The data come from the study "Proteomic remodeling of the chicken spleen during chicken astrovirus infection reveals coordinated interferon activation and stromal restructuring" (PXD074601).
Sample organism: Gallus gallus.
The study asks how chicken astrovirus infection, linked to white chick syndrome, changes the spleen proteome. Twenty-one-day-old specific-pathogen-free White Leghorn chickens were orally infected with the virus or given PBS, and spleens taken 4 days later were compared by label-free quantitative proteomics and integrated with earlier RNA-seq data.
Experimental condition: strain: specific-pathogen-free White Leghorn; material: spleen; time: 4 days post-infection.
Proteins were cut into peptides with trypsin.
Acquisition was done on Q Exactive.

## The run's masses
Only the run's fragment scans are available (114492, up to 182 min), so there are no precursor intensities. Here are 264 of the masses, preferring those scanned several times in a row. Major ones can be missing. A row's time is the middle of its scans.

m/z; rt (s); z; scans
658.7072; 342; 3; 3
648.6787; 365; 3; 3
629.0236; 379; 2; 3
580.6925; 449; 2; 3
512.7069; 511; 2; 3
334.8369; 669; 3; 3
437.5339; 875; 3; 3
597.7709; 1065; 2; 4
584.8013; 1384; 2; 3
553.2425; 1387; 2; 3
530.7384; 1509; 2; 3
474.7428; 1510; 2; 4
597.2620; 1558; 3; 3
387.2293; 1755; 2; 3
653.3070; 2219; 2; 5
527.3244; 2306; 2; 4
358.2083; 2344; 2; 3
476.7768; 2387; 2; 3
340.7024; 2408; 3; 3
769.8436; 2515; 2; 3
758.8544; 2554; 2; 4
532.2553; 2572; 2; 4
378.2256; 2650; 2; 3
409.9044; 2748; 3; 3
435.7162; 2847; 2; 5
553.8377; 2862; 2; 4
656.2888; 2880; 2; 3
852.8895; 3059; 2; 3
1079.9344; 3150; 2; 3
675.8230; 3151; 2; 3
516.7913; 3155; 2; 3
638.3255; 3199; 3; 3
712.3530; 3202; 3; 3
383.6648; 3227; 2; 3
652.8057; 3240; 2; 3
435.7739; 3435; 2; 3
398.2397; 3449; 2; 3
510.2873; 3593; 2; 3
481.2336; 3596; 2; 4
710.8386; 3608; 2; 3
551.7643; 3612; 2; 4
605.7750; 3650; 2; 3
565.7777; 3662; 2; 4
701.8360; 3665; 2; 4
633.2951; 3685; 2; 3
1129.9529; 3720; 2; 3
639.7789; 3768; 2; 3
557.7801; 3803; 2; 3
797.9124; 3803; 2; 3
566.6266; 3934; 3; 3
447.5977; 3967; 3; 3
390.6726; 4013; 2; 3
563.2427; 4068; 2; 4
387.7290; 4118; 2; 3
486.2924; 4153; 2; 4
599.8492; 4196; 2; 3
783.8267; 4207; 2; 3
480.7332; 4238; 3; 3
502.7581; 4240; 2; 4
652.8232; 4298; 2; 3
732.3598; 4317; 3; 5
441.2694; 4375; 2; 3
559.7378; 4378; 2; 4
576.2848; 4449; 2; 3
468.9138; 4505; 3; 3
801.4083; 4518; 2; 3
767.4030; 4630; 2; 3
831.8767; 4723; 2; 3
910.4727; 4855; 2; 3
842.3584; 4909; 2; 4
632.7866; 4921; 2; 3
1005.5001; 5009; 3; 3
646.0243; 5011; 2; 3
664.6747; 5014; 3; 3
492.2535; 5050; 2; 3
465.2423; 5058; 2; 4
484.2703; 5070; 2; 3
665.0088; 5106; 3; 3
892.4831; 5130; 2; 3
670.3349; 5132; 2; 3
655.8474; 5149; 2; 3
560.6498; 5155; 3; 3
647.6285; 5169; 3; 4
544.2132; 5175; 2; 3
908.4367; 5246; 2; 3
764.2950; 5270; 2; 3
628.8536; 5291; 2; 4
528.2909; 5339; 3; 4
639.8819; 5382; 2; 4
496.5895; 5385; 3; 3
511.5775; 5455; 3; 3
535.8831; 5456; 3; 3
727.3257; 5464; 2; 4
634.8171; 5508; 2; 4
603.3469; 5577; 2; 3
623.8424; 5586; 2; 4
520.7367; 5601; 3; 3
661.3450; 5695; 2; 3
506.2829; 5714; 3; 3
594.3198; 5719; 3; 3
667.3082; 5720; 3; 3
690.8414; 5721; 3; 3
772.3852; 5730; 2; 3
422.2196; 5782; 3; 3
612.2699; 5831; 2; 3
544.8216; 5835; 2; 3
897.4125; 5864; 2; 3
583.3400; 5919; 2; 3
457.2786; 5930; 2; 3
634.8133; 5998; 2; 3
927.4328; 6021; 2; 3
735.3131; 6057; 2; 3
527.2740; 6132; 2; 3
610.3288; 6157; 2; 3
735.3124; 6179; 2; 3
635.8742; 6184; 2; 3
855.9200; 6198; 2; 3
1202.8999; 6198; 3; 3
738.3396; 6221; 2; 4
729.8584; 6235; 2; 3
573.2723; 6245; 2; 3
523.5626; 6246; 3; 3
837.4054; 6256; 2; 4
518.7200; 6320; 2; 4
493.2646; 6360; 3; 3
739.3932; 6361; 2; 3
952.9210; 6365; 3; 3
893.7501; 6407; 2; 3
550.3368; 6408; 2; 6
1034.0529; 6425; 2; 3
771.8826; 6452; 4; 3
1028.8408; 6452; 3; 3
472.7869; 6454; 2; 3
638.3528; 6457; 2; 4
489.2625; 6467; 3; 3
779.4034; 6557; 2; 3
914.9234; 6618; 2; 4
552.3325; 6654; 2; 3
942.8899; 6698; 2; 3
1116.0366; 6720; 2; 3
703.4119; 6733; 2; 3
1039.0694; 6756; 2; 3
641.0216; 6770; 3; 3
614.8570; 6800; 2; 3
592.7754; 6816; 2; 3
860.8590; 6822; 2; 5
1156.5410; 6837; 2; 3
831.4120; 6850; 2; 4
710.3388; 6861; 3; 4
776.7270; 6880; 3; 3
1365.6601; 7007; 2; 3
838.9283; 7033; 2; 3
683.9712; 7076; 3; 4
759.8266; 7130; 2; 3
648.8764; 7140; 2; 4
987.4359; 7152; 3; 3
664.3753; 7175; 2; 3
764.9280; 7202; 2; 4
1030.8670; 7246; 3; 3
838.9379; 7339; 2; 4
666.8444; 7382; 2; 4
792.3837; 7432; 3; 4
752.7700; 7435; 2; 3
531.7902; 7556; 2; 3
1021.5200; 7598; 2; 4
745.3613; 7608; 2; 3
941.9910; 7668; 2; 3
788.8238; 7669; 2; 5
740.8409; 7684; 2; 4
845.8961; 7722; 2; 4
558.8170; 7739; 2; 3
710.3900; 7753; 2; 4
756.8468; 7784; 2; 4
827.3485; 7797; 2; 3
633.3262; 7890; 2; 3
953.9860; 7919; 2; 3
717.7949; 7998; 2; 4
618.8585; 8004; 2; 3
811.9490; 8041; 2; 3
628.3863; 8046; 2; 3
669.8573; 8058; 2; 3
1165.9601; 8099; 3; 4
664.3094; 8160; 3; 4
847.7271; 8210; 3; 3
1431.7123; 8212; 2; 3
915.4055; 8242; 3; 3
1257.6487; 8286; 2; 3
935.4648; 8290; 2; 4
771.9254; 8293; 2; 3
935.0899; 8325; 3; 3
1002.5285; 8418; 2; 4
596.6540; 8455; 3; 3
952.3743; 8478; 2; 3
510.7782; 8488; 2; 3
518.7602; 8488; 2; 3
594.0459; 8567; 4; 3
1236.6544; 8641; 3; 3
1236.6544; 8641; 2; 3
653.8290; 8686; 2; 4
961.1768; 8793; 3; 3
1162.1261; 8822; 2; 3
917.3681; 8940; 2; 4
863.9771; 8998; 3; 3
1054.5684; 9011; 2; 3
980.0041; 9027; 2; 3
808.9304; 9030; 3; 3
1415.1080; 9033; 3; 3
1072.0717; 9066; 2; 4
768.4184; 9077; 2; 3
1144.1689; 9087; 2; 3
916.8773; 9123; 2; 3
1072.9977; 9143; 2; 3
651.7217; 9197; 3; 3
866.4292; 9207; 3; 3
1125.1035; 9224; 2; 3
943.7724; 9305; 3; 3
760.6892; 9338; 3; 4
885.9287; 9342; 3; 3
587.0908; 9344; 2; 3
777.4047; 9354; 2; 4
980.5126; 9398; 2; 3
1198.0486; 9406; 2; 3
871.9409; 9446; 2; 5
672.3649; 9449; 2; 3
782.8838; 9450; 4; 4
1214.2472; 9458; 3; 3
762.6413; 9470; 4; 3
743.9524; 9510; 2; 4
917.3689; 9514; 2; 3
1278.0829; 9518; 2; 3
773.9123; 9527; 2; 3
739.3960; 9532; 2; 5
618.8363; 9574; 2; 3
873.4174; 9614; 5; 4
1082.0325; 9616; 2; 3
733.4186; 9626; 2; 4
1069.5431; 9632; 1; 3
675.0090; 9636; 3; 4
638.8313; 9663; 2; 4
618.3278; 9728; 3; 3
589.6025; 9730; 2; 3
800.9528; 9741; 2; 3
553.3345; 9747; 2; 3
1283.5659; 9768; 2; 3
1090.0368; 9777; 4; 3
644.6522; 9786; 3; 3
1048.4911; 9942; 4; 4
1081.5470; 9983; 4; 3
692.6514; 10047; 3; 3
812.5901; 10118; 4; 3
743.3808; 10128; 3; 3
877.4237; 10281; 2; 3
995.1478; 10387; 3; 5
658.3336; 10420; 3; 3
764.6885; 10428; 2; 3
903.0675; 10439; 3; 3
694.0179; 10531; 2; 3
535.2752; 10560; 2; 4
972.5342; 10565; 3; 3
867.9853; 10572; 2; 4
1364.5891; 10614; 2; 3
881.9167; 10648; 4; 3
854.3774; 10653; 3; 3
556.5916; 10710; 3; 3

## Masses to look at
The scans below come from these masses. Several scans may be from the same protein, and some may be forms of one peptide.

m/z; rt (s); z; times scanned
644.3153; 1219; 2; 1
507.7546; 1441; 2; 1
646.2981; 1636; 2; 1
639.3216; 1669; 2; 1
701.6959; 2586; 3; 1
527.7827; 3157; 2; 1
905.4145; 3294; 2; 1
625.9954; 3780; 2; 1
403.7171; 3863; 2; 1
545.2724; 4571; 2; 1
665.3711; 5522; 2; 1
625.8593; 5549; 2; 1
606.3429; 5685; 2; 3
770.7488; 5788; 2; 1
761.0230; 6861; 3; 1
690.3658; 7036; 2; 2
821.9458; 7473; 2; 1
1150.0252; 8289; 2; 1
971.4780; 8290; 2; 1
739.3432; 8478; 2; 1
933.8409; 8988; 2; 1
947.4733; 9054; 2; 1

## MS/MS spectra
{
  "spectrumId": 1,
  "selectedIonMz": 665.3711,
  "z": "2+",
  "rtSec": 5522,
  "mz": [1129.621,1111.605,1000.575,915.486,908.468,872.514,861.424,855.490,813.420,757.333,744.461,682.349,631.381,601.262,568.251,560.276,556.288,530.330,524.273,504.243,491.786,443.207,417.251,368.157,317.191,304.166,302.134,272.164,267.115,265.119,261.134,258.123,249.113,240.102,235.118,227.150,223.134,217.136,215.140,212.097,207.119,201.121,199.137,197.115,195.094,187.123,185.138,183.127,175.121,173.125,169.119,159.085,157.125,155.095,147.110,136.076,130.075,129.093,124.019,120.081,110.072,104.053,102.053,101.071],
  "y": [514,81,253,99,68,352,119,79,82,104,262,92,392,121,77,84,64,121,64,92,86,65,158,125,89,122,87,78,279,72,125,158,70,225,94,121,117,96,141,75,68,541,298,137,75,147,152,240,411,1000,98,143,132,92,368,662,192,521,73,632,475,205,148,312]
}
Possible identities: {"TVEQQLTILER": "high, 99%"}
Marked peaks:
y1	175.121
y2	304.166
y3	417.251
y4	530.330
y5	631.381
y6	744.461
y7	872.514
y8	1000.575
y9	1129.621
b2	201.121
y7-NH3	855.490
y8-H2O++	491.786
y9-H2O	1111.605
b6-NH3	682.349
Q immonium	101.071

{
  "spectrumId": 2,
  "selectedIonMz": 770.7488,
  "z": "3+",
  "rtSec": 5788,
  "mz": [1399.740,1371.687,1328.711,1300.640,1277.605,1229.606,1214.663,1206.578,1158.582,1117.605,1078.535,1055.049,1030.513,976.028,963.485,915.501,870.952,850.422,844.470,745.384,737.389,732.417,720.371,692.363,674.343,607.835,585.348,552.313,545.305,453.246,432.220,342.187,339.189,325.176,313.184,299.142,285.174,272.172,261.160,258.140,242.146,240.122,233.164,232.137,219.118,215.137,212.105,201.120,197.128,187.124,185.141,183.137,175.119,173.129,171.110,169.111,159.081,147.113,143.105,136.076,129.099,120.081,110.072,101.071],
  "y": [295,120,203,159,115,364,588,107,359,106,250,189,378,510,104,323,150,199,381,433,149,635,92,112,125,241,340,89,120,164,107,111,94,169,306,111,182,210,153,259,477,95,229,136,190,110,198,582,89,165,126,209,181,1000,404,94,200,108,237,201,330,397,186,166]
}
Possible identities: {"TVGTPLNQVANPNSAIFGGAKPR at M+1": "high, 99%"}
Marked peaks:
y1	175.119
y2	272.172
y6	585.348
y7	732.417
y11	1117.605
y12	1214.663
y12++	607.835
y13	1328.711
y14	1399.740
y17++	870.952
y19++	976.028
y21++	1055.049
b2	201.120
b3	258.140
b11-NH3	1078.535
a2	173.129
internal-IF-CO	233.164
internal-IF	261.160
internal-PLNQ	453.246
internal-PLNQV	552.313
Q immonium	101.071
F immonium	120.081

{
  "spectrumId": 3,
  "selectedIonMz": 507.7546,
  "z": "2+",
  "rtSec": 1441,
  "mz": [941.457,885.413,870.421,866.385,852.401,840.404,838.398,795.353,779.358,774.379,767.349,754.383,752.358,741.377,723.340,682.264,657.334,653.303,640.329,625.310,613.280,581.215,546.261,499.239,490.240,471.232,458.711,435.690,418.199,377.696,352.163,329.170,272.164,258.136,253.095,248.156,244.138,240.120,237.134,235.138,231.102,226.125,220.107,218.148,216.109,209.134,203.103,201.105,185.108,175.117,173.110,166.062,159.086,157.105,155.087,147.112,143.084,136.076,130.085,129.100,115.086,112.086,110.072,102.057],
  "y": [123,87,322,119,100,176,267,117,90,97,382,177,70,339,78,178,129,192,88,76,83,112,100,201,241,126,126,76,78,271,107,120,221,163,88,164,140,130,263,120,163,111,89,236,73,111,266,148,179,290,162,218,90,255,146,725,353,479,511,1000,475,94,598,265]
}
Possible identities: {"RFGEYNTK": "high, 98%"}
Marked peaks:
y1	147.112
y2	248.156
b4	490.240
b5	653.303
b6	767.349
y1-H2O	129.100
y1-NH3	130.085
y7-H2O	840.404
a5	625.310
precursor-NH3++	499.239
R-NH3 immonium	112.086
Y immonium	136.076

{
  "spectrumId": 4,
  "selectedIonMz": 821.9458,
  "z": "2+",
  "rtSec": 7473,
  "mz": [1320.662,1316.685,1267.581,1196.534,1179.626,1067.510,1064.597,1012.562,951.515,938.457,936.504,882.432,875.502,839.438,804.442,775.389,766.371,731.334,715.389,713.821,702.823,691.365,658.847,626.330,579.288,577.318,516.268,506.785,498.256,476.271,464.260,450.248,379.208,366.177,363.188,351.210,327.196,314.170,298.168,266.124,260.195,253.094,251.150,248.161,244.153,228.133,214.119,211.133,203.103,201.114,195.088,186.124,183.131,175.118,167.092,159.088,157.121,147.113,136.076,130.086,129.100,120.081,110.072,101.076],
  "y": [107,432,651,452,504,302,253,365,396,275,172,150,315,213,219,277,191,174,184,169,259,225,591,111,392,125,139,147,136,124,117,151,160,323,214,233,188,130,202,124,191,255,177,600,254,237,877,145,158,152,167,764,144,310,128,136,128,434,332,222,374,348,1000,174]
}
Possible identities: {"NVIHDIFLNTLDTK": "high, 99%"}
Marked peaks:
y1	147.113
y2	248.161
y3	363.188
y4	476.271
y5	577.318
y6	691.365
y7	804.442
y8	951.515
y9	1064.597
y10	1179.626
y11	1316.685
y11++	658.847
y12++	715.389
b2	214.119
b4	464.260
b5	579.288
b7	839.438
y1-NH3	130.086
a2	186.124
internal-LN	228.133
internal-IH	251.150
internal-HD	253.094
internal-IHD	366.177
H immonium	110.072
F immonium	120.081

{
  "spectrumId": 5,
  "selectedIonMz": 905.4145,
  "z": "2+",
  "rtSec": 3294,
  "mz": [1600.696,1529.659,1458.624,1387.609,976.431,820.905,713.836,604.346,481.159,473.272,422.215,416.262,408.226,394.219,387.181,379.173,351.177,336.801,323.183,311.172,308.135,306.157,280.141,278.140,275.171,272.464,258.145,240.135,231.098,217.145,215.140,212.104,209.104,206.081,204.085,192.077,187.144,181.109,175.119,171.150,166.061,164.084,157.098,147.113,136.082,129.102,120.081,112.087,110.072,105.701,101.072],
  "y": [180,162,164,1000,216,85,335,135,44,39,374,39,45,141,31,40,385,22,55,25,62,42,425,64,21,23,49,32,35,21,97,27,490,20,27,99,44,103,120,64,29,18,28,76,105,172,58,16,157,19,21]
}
Possible identities: {"AHAAAPGGAEPQC[Methylthio]GELQR at M+1": "fairly high, 90%"}
Marked peaks:
y1	175.119
y3	416.262
y8	976.431
y13	1387.609
b2	209.104
b3	280.141
b4	351.177
b5	422.215
a2	181.109
a4	323.183
a5	394.219
internal-PGG	212.104
internal-AAP	240.135
internal-AAAP	311.172
Q immonium	101.072
H immonium	110.072
R-NH3 immonium	112.087

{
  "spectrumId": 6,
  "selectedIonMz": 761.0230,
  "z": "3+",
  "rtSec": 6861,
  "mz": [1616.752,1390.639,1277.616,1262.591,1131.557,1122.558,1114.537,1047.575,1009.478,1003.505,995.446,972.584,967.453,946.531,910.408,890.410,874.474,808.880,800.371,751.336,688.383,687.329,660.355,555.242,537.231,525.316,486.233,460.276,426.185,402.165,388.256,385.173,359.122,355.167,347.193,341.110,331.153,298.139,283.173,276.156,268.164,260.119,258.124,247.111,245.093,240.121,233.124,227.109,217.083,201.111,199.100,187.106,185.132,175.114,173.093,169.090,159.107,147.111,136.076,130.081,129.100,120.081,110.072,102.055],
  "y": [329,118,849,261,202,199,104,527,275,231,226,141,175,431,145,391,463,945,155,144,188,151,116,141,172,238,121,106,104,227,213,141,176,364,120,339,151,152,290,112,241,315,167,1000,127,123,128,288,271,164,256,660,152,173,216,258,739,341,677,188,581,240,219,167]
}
Possible identities: {"VSVSEYPEQMQEWYHGALK": "high, 99%"}
Marked peaks:
y1	147.111
y4	388.256
y5	525.316
y6	688.383
y7	874.474
y8	1003.505
y9	1131.557
y10	1262.591
y11	1390.639
y13	1616.752
y13++	808.880
y14++	890.410
b2	187.106
y9-NH3	1114.537
y11-NH3++	687.329
y12-H2O++	751.336
y13-NH3++	800.371
b3-H2O	268.164
E immonium	102.055
H immonium	110.072
Y immonium	136.076

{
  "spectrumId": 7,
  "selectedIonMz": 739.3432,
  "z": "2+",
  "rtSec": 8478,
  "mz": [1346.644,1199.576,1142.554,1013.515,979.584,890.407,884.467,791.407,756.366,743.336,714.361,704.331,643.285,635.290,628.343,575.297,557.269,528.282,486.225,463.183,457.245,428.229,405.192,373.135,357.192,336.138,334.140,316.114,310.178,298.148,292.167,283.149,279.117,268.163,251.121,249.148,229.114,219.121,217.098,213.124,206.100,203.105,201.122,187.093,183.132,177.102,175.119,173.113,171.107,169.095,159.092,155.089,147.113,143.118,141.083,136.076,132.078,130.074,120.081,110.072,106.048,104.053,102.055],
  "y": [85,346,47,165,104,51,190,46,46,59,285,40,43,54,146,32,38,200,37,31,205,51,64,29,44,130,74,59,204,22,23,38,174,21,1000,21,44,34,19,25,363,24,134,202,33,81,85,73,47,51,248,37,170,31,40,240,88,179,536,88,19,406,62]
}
Possible identities: {"MFGEEGIWAFYK": "high, 99%"}
Marked peaks:
y1	147.113
y2	310.178
y3	457.245
y4	528.282
y5	714.361
y7	884.467
y8	1013.515
y9	1142.554
y10	1199.576
y11	1346.644
b2	279.117
b3	336.138
y2-H2O	292.167
a2	251.121
internal-GEE	316.114
internal-FGE	334.140
internal-GIW	357.192
internal-GEEG	373.135
internal-WAF	405.192
internal-GIWA	428.229
internal-FGEE	463.183
E immonium	102.055
M immonium	104.053
F immonium	120.081
Y immonium	136.076
W immonium	159.092

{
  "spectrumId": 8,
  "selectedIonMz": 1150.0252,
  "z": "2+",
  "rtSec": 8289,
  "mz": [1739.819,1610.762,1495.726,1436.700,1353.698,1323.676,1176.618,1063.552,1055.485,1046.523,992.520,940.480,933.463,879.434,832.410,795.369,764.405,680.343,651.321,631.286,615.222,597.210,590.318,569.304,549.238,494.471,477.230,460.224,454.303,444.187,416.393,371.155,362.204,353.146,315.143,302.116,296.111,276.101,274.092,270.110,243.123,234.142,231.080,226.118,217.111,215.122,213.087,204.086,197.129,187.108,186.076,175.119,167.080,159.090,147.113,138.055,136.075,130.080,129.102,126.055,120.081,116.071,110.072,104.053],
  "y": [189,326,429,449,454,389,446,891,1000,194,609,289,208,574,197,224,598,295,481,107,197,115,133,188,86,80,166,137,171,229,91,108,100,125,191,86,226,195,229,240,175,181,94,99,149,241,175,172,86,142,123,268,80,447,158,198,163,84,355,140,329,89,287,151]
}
Possible identities: no peptide assigned
Several fragments fit a peptide of similar m/z: STPDGTEDGDFLALDLGGTNFR, charge 2, m/z 1149.53; its peaks: y1 175.119, y6 651.321, y7 764.405, y8 879.434, y9 992.520, y10 1063.552, y16 1739.819

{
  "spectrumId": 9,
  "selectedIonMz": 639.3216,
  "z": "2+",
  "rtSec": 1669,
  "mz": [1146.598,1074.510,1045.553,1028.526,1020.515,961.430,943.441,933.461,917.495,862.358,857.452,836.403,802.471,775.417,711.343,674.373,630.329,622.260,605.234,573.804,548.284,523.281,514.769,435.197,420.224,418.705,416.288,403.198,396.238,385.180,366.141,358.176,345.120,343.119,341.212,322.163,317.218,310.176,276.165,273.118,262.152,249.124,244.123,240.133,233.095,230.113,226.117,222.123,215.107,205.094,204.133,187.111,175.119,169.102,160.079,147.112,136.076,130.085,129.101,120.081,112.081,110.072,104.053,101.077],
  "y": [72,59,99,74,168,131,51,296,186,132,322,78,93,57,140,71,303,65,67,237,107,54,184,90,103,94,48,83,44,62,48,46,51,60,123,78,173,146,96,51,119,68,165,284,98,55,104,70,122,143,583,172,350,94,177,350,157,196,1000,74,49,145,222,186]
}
Possible identities: {"MTQDKEEVIGK": "high, 99%"}
Marked peaks:
y1	147.112
y2	204.133
y3	317.218
y4	416.288
y6	674.373
y7	802.471
y8	917.495
y9	1045.553
y9++	523.281
y10	1146.598
y10++	573.804
b2	233.095
b7	862.358
b8	961.430
b9	1074.510
y1-H2O	129.101
y1-NH3	130.085
y2-NH3	187.111
y9-NH3	1028.526
y9-NH3++	514.769
M immonium	104.053

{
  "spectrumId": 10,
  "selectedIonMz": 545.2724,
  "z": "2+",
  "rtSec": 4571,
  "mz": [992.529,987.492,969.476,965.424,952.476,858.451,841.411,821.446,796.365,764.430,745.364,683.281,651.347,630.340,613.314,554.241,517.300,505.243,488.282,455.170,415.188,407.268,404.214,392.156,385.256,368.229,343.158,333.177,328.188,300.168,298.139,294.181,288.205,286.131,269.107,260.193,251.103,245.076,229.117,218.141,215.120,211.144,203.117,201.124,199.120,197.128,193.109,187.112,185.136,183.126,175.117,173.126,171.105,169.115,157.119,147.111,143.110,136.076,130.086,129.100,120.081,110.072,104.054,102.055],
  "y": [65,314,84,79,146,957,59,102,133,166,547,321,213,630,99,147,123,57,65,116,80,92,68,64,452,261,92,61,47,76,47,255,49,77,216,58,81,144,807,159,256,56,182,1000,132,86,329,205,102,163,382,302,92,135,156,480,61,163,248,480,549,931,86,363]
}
Possible identities: {"HMDAVELFK": "high, 99%"}
Marked peaks:
y1	147.111
y2	294.181
y3	407.268
y7	821.446
y8	952.476
b2	269.107
b4	455.170
b5	554.241
b6	683.281
b7	796.365
y1-NH3	130.086
E immonium	102.055
M immonium	104.054
H immonium	110.072
F immonium	120.081
Probably co-isolated: VELDNMPLR, charge 2, m/z 543.78; its peaks: b2 229.117, y2 288.205, y3 385.256, y5 630.340, y6 745.364, y7 858.451, y8 987.492

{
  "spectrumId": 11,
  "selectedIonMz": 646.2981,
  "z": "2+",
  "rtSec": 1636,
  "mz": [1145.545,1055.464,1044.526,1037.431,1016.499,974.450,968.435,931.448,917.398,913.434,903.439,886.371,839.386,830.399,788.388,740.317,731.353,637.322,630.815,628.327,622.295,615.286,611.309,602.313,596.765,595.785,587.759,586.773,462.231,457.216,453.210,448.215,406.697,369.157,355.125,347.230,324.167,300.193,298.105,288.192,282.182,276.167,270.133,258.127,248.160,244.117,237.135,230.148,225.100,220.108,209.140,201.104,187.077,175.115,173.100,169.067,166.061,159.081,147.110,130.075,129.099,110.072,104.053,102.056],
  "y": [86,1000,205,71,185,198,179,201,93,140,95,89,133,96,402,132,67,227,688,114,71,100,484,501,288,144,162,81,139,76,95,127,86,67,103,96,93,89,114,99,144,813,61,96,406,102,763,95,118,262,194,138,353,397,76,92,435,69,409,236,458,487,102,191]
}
Possible identities: {"VHSEVYDADTR": "high, 99%"}
Marked peaks:
y2	276.167
y4	462.231
y6	740.317
y7	839.386
y8	968.435
y9	1055.464
y10++	596.765
b2	237.135
b3	324.167
b4	453.210
y10-H2O++	587.759
a2	209.140
E immonium	102.056
H immonium	110.072

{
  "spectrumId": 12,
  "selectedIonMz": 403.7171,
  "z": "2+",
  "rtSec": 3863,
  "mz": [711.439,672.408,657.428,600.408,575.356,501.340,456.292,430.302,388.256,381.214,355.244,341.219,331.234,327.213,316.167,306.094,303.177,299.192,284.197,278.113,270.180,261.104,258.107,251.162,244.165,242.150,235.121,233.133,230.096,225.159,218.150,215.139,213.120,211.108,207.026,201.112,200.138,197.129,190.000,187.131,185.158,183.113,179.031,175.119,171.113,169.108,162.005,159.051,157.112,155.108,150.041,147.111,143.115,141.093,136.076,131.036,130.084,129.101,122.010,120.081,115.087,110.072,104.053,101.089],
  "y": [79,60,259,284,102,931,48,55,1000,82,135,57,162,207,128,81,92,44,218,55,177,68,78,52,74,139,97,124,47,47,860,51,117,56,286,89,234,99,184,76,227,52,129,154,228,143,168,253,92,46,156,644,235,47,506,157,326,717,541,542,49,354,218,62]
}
Possible identities: {"C[Methylthio]GQILVK": "fairly high, 85%"}
Marked peaks:
y1	147.111
y5	600.408
y6	657.428
b2	207.026
y1-H2O	129.101
y1-NH3	130.084
a1	122.010
a2	179.031

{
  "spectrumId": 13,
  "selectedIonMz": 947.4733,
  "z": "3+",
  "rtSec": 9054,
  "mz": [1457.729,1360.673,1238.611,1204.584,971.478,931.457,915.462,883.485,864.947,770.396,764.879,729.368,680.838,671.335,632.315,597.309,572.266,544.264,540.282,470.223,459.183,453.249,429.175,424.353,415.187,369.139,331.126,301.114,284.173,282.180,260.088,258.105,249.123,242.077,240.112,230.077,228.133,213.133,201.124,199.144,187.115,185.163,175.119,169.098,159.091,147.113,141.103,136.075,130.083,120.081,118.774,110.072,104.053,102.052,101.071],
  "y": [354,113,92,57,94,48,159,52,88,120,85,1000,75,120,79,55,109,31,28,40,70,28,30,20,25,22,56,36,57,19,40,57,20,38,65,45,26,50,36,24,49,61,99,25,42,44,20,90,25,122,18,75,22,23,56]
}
Possible identities: no confident match

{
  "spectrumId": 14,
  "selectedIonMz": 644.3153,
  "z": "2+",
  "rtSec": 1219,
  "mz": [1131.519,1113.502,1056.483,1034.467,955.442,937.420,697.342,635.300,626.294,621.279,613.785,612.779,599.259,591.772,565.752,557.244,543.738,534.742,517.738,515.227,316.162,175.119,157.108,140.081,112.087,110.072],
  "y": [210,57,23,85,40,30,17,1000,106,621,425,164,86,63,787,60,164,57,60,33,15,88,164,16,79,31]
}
Possible identities: {"RPPGASMGSGGTGR": "high, 99%"}
Marked peaks:
y1	175.119
y11	937.420
y12	1034.467
y12++	517.738
y13	1131.519
b7	697.342
b11	955.442
b12	1056.483
b13	1113.502
y1-H2O	157.108
y3-NH3	316.162
precursor-H2O++	635.300
R-NH3 immonium	112.087

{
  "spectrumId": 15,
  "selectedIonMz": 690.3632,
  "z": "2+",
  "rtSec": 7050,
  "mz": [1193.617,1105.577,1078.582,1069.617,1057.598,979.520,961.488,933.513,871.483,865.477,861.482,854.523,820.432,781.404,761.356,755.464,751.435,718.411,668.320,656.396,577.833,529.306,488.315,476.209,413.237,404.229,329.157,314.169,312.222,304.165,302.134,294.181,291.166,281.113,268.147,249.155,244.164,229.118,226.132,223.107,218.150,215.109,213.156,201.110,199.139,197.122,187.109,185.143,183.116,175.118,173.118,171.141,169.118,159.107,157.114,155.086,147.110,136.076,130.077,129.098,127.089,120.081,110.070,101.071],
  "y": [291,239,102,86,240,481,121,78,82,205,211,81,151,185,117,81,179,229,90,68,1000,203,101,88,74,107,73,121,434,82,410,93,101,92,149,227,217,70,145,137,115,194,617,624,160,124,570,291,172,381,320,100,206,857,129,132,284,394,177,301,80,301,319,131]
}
Possible identities: {"SVDVNFTESLLR": "high, 99%"}
Marked peaks:
y1	175.118
y4	488.315
y6	718.411
y7	865.477
y8	979.520
y9	1078.582
y10	1193.617
b2	187.109
b3	302.134
internal-VDV	314.169
internal-DVNF	476.209
F immonium	120.081

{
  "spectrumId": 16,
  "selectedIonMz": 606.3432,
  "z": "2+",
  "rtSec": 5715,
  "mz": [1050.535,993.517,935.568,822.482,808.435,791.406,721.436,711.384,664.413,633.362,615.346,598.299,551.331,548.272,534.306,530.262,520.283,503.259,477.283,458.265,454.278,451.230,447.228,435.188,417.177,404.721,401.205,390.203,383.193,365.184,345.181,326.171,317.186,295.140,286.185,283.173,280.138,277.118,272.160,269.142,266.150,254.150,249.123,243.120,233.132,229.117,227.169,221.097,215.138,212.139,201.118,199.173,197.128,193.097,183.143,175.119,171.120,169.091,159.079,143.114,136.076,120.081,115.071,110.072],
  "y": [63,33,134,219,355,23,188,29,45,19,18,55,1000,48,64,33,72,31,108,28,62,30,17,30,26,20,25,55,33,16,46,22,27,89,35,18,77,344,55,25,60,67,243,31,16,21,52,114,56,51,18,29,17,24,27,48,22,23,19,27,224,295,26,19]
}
Possible identities: no peptide assigned

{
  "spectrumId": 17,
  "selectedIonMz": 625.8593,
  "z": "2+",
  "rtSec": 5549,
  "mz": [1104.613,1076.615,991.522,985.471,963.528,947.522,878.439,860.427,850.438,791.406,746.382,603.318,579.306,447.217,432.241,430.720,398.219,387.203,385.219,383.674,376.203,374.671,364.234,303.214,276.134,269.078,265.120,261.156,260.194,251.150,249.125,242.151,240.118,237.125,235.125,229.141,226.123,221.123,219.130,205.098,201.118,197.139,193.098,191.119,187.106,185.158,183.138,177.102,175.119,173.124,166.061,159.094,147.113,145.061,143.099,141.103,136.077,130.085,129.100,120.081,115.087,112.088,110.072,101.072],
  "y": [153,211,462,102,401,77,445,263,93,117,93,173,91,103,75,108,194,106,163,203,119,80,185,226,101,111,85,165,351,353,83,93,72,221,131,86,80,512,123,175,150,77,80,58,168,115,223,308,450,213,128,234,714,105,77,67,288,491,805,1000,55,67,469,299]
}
Possible identities: {"RIDFSTASLLK": "medium, 75%"}
Marked peaks:
y1	147.113
y2	260.194
b3	385.219
b7	791.406
b8	878.439
b9	991.522
b10	1104.613
y1-NH3	130.085
b7-H2O++	387.203
b8-H2O	860.427
b8-H2O++	430.720
a8	850.438
a9	963.528
a10	1076.615
R-NH3 immonium	112.088
F immonium	120.081

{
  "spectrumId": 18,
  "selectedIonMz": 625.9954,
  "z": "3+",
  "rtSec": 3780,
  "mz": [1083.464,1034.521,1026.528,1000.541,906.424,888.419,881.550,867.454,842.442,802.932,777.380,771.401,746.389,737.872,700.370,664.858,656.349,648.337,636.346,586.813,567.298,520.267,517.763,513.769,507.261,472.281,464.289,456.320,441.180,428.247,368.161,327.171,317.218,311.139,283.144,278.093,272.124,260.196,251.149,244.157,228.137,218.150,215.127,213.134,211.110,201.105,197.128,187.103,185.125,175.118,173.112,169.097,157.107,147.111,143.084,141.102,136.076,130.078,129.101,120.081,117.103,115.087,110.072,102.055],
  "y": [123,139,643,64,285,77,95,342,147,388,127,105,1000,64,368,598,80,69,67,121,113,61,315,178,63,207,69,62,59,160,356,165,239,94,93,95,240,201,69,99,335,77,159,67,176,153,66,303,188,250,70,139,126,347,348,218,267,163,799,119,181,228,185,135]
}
Possible identities: {"AAELYGVTHTRPIYER": "fairly high, 90%"}
Marked peaks:
y1	175.118
y9++	586.813
y10++	636.346
y11++	664.858
y12++	746.389
y13++	802.932
y14++	867.454
b3	272.124
y1-H2O	157.107
y11-NH3++	656.349
y12-NH3++	737.872
a2	115.087
E immonium	102.055
H immonium	110.072
Y immonium	136.076

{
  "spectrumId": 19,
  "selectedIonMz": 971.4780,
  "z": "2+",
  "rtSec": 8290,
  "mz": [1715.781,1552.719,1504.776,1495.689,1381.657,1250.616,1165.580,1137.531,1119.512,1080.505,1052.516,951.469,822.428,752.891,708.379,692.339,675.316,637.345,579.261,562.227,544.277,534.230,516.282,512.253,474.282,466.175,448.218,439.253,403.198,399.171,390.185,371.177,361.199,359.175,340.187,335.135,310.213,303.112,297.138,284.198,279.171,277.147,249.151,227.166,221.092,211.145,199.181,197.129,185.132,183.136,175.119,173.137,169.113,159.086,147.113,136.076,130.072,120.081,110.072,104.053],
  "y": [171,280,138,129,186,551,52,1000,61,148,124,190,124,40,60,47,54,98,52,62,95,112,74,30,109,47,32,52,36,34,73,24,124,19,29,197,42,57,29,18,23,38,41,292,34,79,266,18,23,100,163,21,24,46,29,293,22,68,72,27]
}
Possible identities: {"ILYGNMLGEENAYLWR": "high, 99%"}
Marked peaks:
y1	175.119
y2	361.199
y3	474.282
y4	637.345
y5	708.379
y6	822.428
y7	951.469
y8	1080.505
y9	1137.531
y10	1250.616
y11	1381.657
y12	1495.689
y13	1552.719
y14	1715.781
b6	692.339
y9-H2O	1119.512
b5-NH3	544.277
b6-NH3	675.316
a2	199.181
internal-YG	221.092
internal-GNM	303.112
internal-YGN	335.135
internal-NML	359.175
internal-LYGN	448.218
internal-YGNM	466.175
M immonium	104.053
Y immonium	136.076

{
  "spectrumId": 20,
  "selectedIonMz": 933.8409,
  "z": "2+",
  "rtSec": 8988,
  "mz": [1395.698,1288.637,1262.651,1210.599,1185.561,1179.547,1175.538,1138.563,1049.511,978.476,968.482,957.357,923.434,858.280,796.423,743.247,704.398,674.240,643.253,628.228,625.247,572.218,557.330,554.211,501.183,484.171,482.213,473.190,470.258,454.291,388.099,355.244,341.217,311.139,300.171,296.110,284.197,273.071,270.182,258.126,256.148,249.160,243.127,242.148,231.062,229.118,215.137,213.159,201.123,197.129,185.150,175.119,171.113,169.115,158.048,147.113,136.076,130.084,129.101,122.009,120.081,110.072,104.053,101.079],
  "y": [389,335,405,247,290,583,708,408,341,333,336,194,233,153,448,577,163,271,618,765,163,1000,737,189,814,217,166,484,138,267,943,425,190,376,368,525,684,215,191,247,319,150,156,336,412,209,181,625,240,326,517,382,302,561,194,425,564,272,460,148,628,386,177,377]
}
Possible identities: no reliable match

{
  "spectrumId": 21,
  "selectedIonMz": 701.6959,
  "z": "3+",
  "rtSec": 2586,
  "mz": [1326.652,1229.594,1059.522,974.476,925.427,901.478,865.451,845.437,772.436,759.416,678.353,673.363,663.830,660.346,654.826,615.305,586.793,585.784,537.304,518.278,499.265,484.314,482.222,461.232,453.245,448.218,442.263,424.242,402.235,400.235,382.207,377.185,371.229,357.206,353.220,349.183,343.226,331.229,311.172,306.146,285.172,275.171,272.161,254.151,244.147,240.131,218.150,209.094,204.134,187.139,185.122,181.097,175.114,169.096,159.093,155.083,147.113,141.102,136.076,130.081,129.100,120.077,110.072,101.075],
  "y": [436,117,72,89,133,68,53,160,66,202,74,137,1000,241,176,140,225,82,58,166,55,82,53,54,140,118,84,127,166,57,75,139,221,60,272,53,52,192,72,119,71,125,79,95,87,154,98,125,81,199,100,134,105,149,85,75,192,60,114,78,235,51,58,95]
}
Possible identities: {"QPPAAAAAVPGPTEGEEKPTGK": "fairly high, 90%"}
Marked peaks:
y1	147.113
y2	204.134
y4	402.235
y8	845.437
y9	974.476
y11++	586.793
y12	1229.594
y12++	615.305
y13	1326.652
y13++	663.830
b8	678.353
y13-H2O++	654.826
b2-NH3	209.094
b3-NH3	306.146
b4-NH3	377.185
b5-NH3	448.218
b8-H2O	660.346
b9-H2O	759.416
internal-PA-CO	141.102
internal-PA	169.096
internal-VPG	254.151
internal-PAAA	311.172
internal-PAAAA	382.207
internal-PAAAAA	453.245
internal-PGPTE	482.222

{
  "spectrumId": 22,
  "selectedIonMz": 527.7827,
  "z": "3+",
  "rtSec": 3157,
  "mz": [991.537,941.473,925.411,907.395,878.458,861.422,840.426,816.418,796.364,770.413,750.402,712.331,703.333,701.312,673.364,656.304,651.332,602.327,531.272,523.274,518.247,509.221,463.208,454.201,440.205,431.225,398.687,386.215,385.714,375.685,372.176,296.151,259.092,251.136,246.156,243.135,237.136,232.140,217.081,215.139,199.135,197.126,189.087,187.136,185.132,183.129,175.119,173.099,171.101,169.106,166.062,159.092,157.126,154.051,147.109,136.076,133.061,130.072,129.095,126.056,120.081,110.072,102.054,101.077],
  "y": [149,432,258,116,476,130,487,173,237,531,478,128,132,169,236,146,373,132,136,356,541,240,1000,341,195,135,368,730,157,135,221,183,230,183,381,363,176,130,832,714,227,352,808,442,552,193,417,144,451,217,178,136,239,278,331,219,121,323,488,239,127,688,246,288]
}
Possible identities: none found

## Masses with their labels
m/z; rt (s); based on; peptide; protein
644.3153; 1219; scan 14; RPPGASMGSGGTGR; EIF4H
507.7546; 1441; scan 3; RFGEYNTK; NOP14
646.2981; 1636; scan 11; VHSEVYDADTR; ACOT9
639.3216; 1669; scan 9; MTQDKEEVIGK; PAWR
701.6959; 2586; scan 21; QPPAAAAAVPGPTEGEEKPTGK; PAWR
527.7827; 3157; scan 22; unassigned; -
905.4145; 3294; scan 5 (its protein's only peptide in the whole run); AHAAAPGGAEPQC[Methylthio]GELQR at M+1; Pre-mRNA-splicing factor SYF1 (Q5ZI64) (rests on one peptide)
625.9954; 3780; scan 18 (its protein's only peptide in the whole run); AAELYGVTHTRPIYER; Pre-mRNA-splicing factor SYF1 (Q5ZI64) (rests on one peptide)
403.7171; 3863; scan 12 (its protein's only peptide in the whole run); C[Methylthio]GQILVK; PPP1R36 (rests on one peptide)
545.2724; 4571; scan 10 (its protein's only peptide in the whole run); HMDAVELFK; Synaptojanin-2-binding protein (A0A8V0ZCF9) (rests on one peptide)
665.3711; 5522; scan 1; TVEQQLTILER; NOP14
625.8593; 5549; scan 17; RIDFSTASLLK (uncertain); ACOT9, if the peptide is right
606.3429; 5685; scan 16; unassigned; -
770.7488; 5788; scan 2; TVGTPLNQVANPNSAIFGGAKPR at M+1; EIF4H
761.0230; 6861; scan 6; VSVSEYPEQMQEWYHGALK; NOP14
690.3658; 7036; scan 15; SVDVNFTESLLR; PDCD10
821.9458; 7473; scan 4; NVIHDIFLNTLDTK; ACOT9
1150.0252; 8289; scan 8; unassigned; -
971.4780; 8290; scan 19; ILYGNMLGEENAYLWR; SLC25A3
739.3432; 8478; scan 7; MFGEEGIWAFYK; SLC25A3
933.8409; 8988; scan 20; unassigned; -
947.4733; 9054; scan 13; unassigned; -

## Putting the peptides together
- Scans 1, 3 and 6: 3 peptides of NOP14 nucleolar protein (NOP14, A0A8V0Z2J9). These scans cover residues 88-95, 464-474 and 744-762 of its 858 residues.
- Scans 2 and 14: 2 peptides of Eukaryotic translation initiation factor 4H (EIF4H, A0A8V1ANP9). These scans cover residues 214-227 and 261-283 of its 291 residues.
- Scans 4 and 11: 2 peptides of Acyl-CoA thioesterase 9 (ACOT9, A0A8V0XCS8). These scans cover residues 258-271 and 372-382 of its 428 residues. Scan 17 may belong here too.
- Scans 5 and 18: 2 peptides of Pre-mRNA-splicing factor SYF1 (RCJMB04_29p4, Q5ZI64). These scans cover residues 511-526 and 620-637 of its 716 residues.
- Scans 7 and 19: 2 peptides of Solute carrier family 25 member 3 (SLC25A3, A0A8V0Y9K6). These scans cover residues 142-157 and 203-214 of its 358 residues.
- Scans 9 and 21: 2 peptides of Pro-apoptotic WT1 regulator (PAWR, A0A8V0YLI1). These scans cover residues 48-69 and 224-234 of its 272 residues.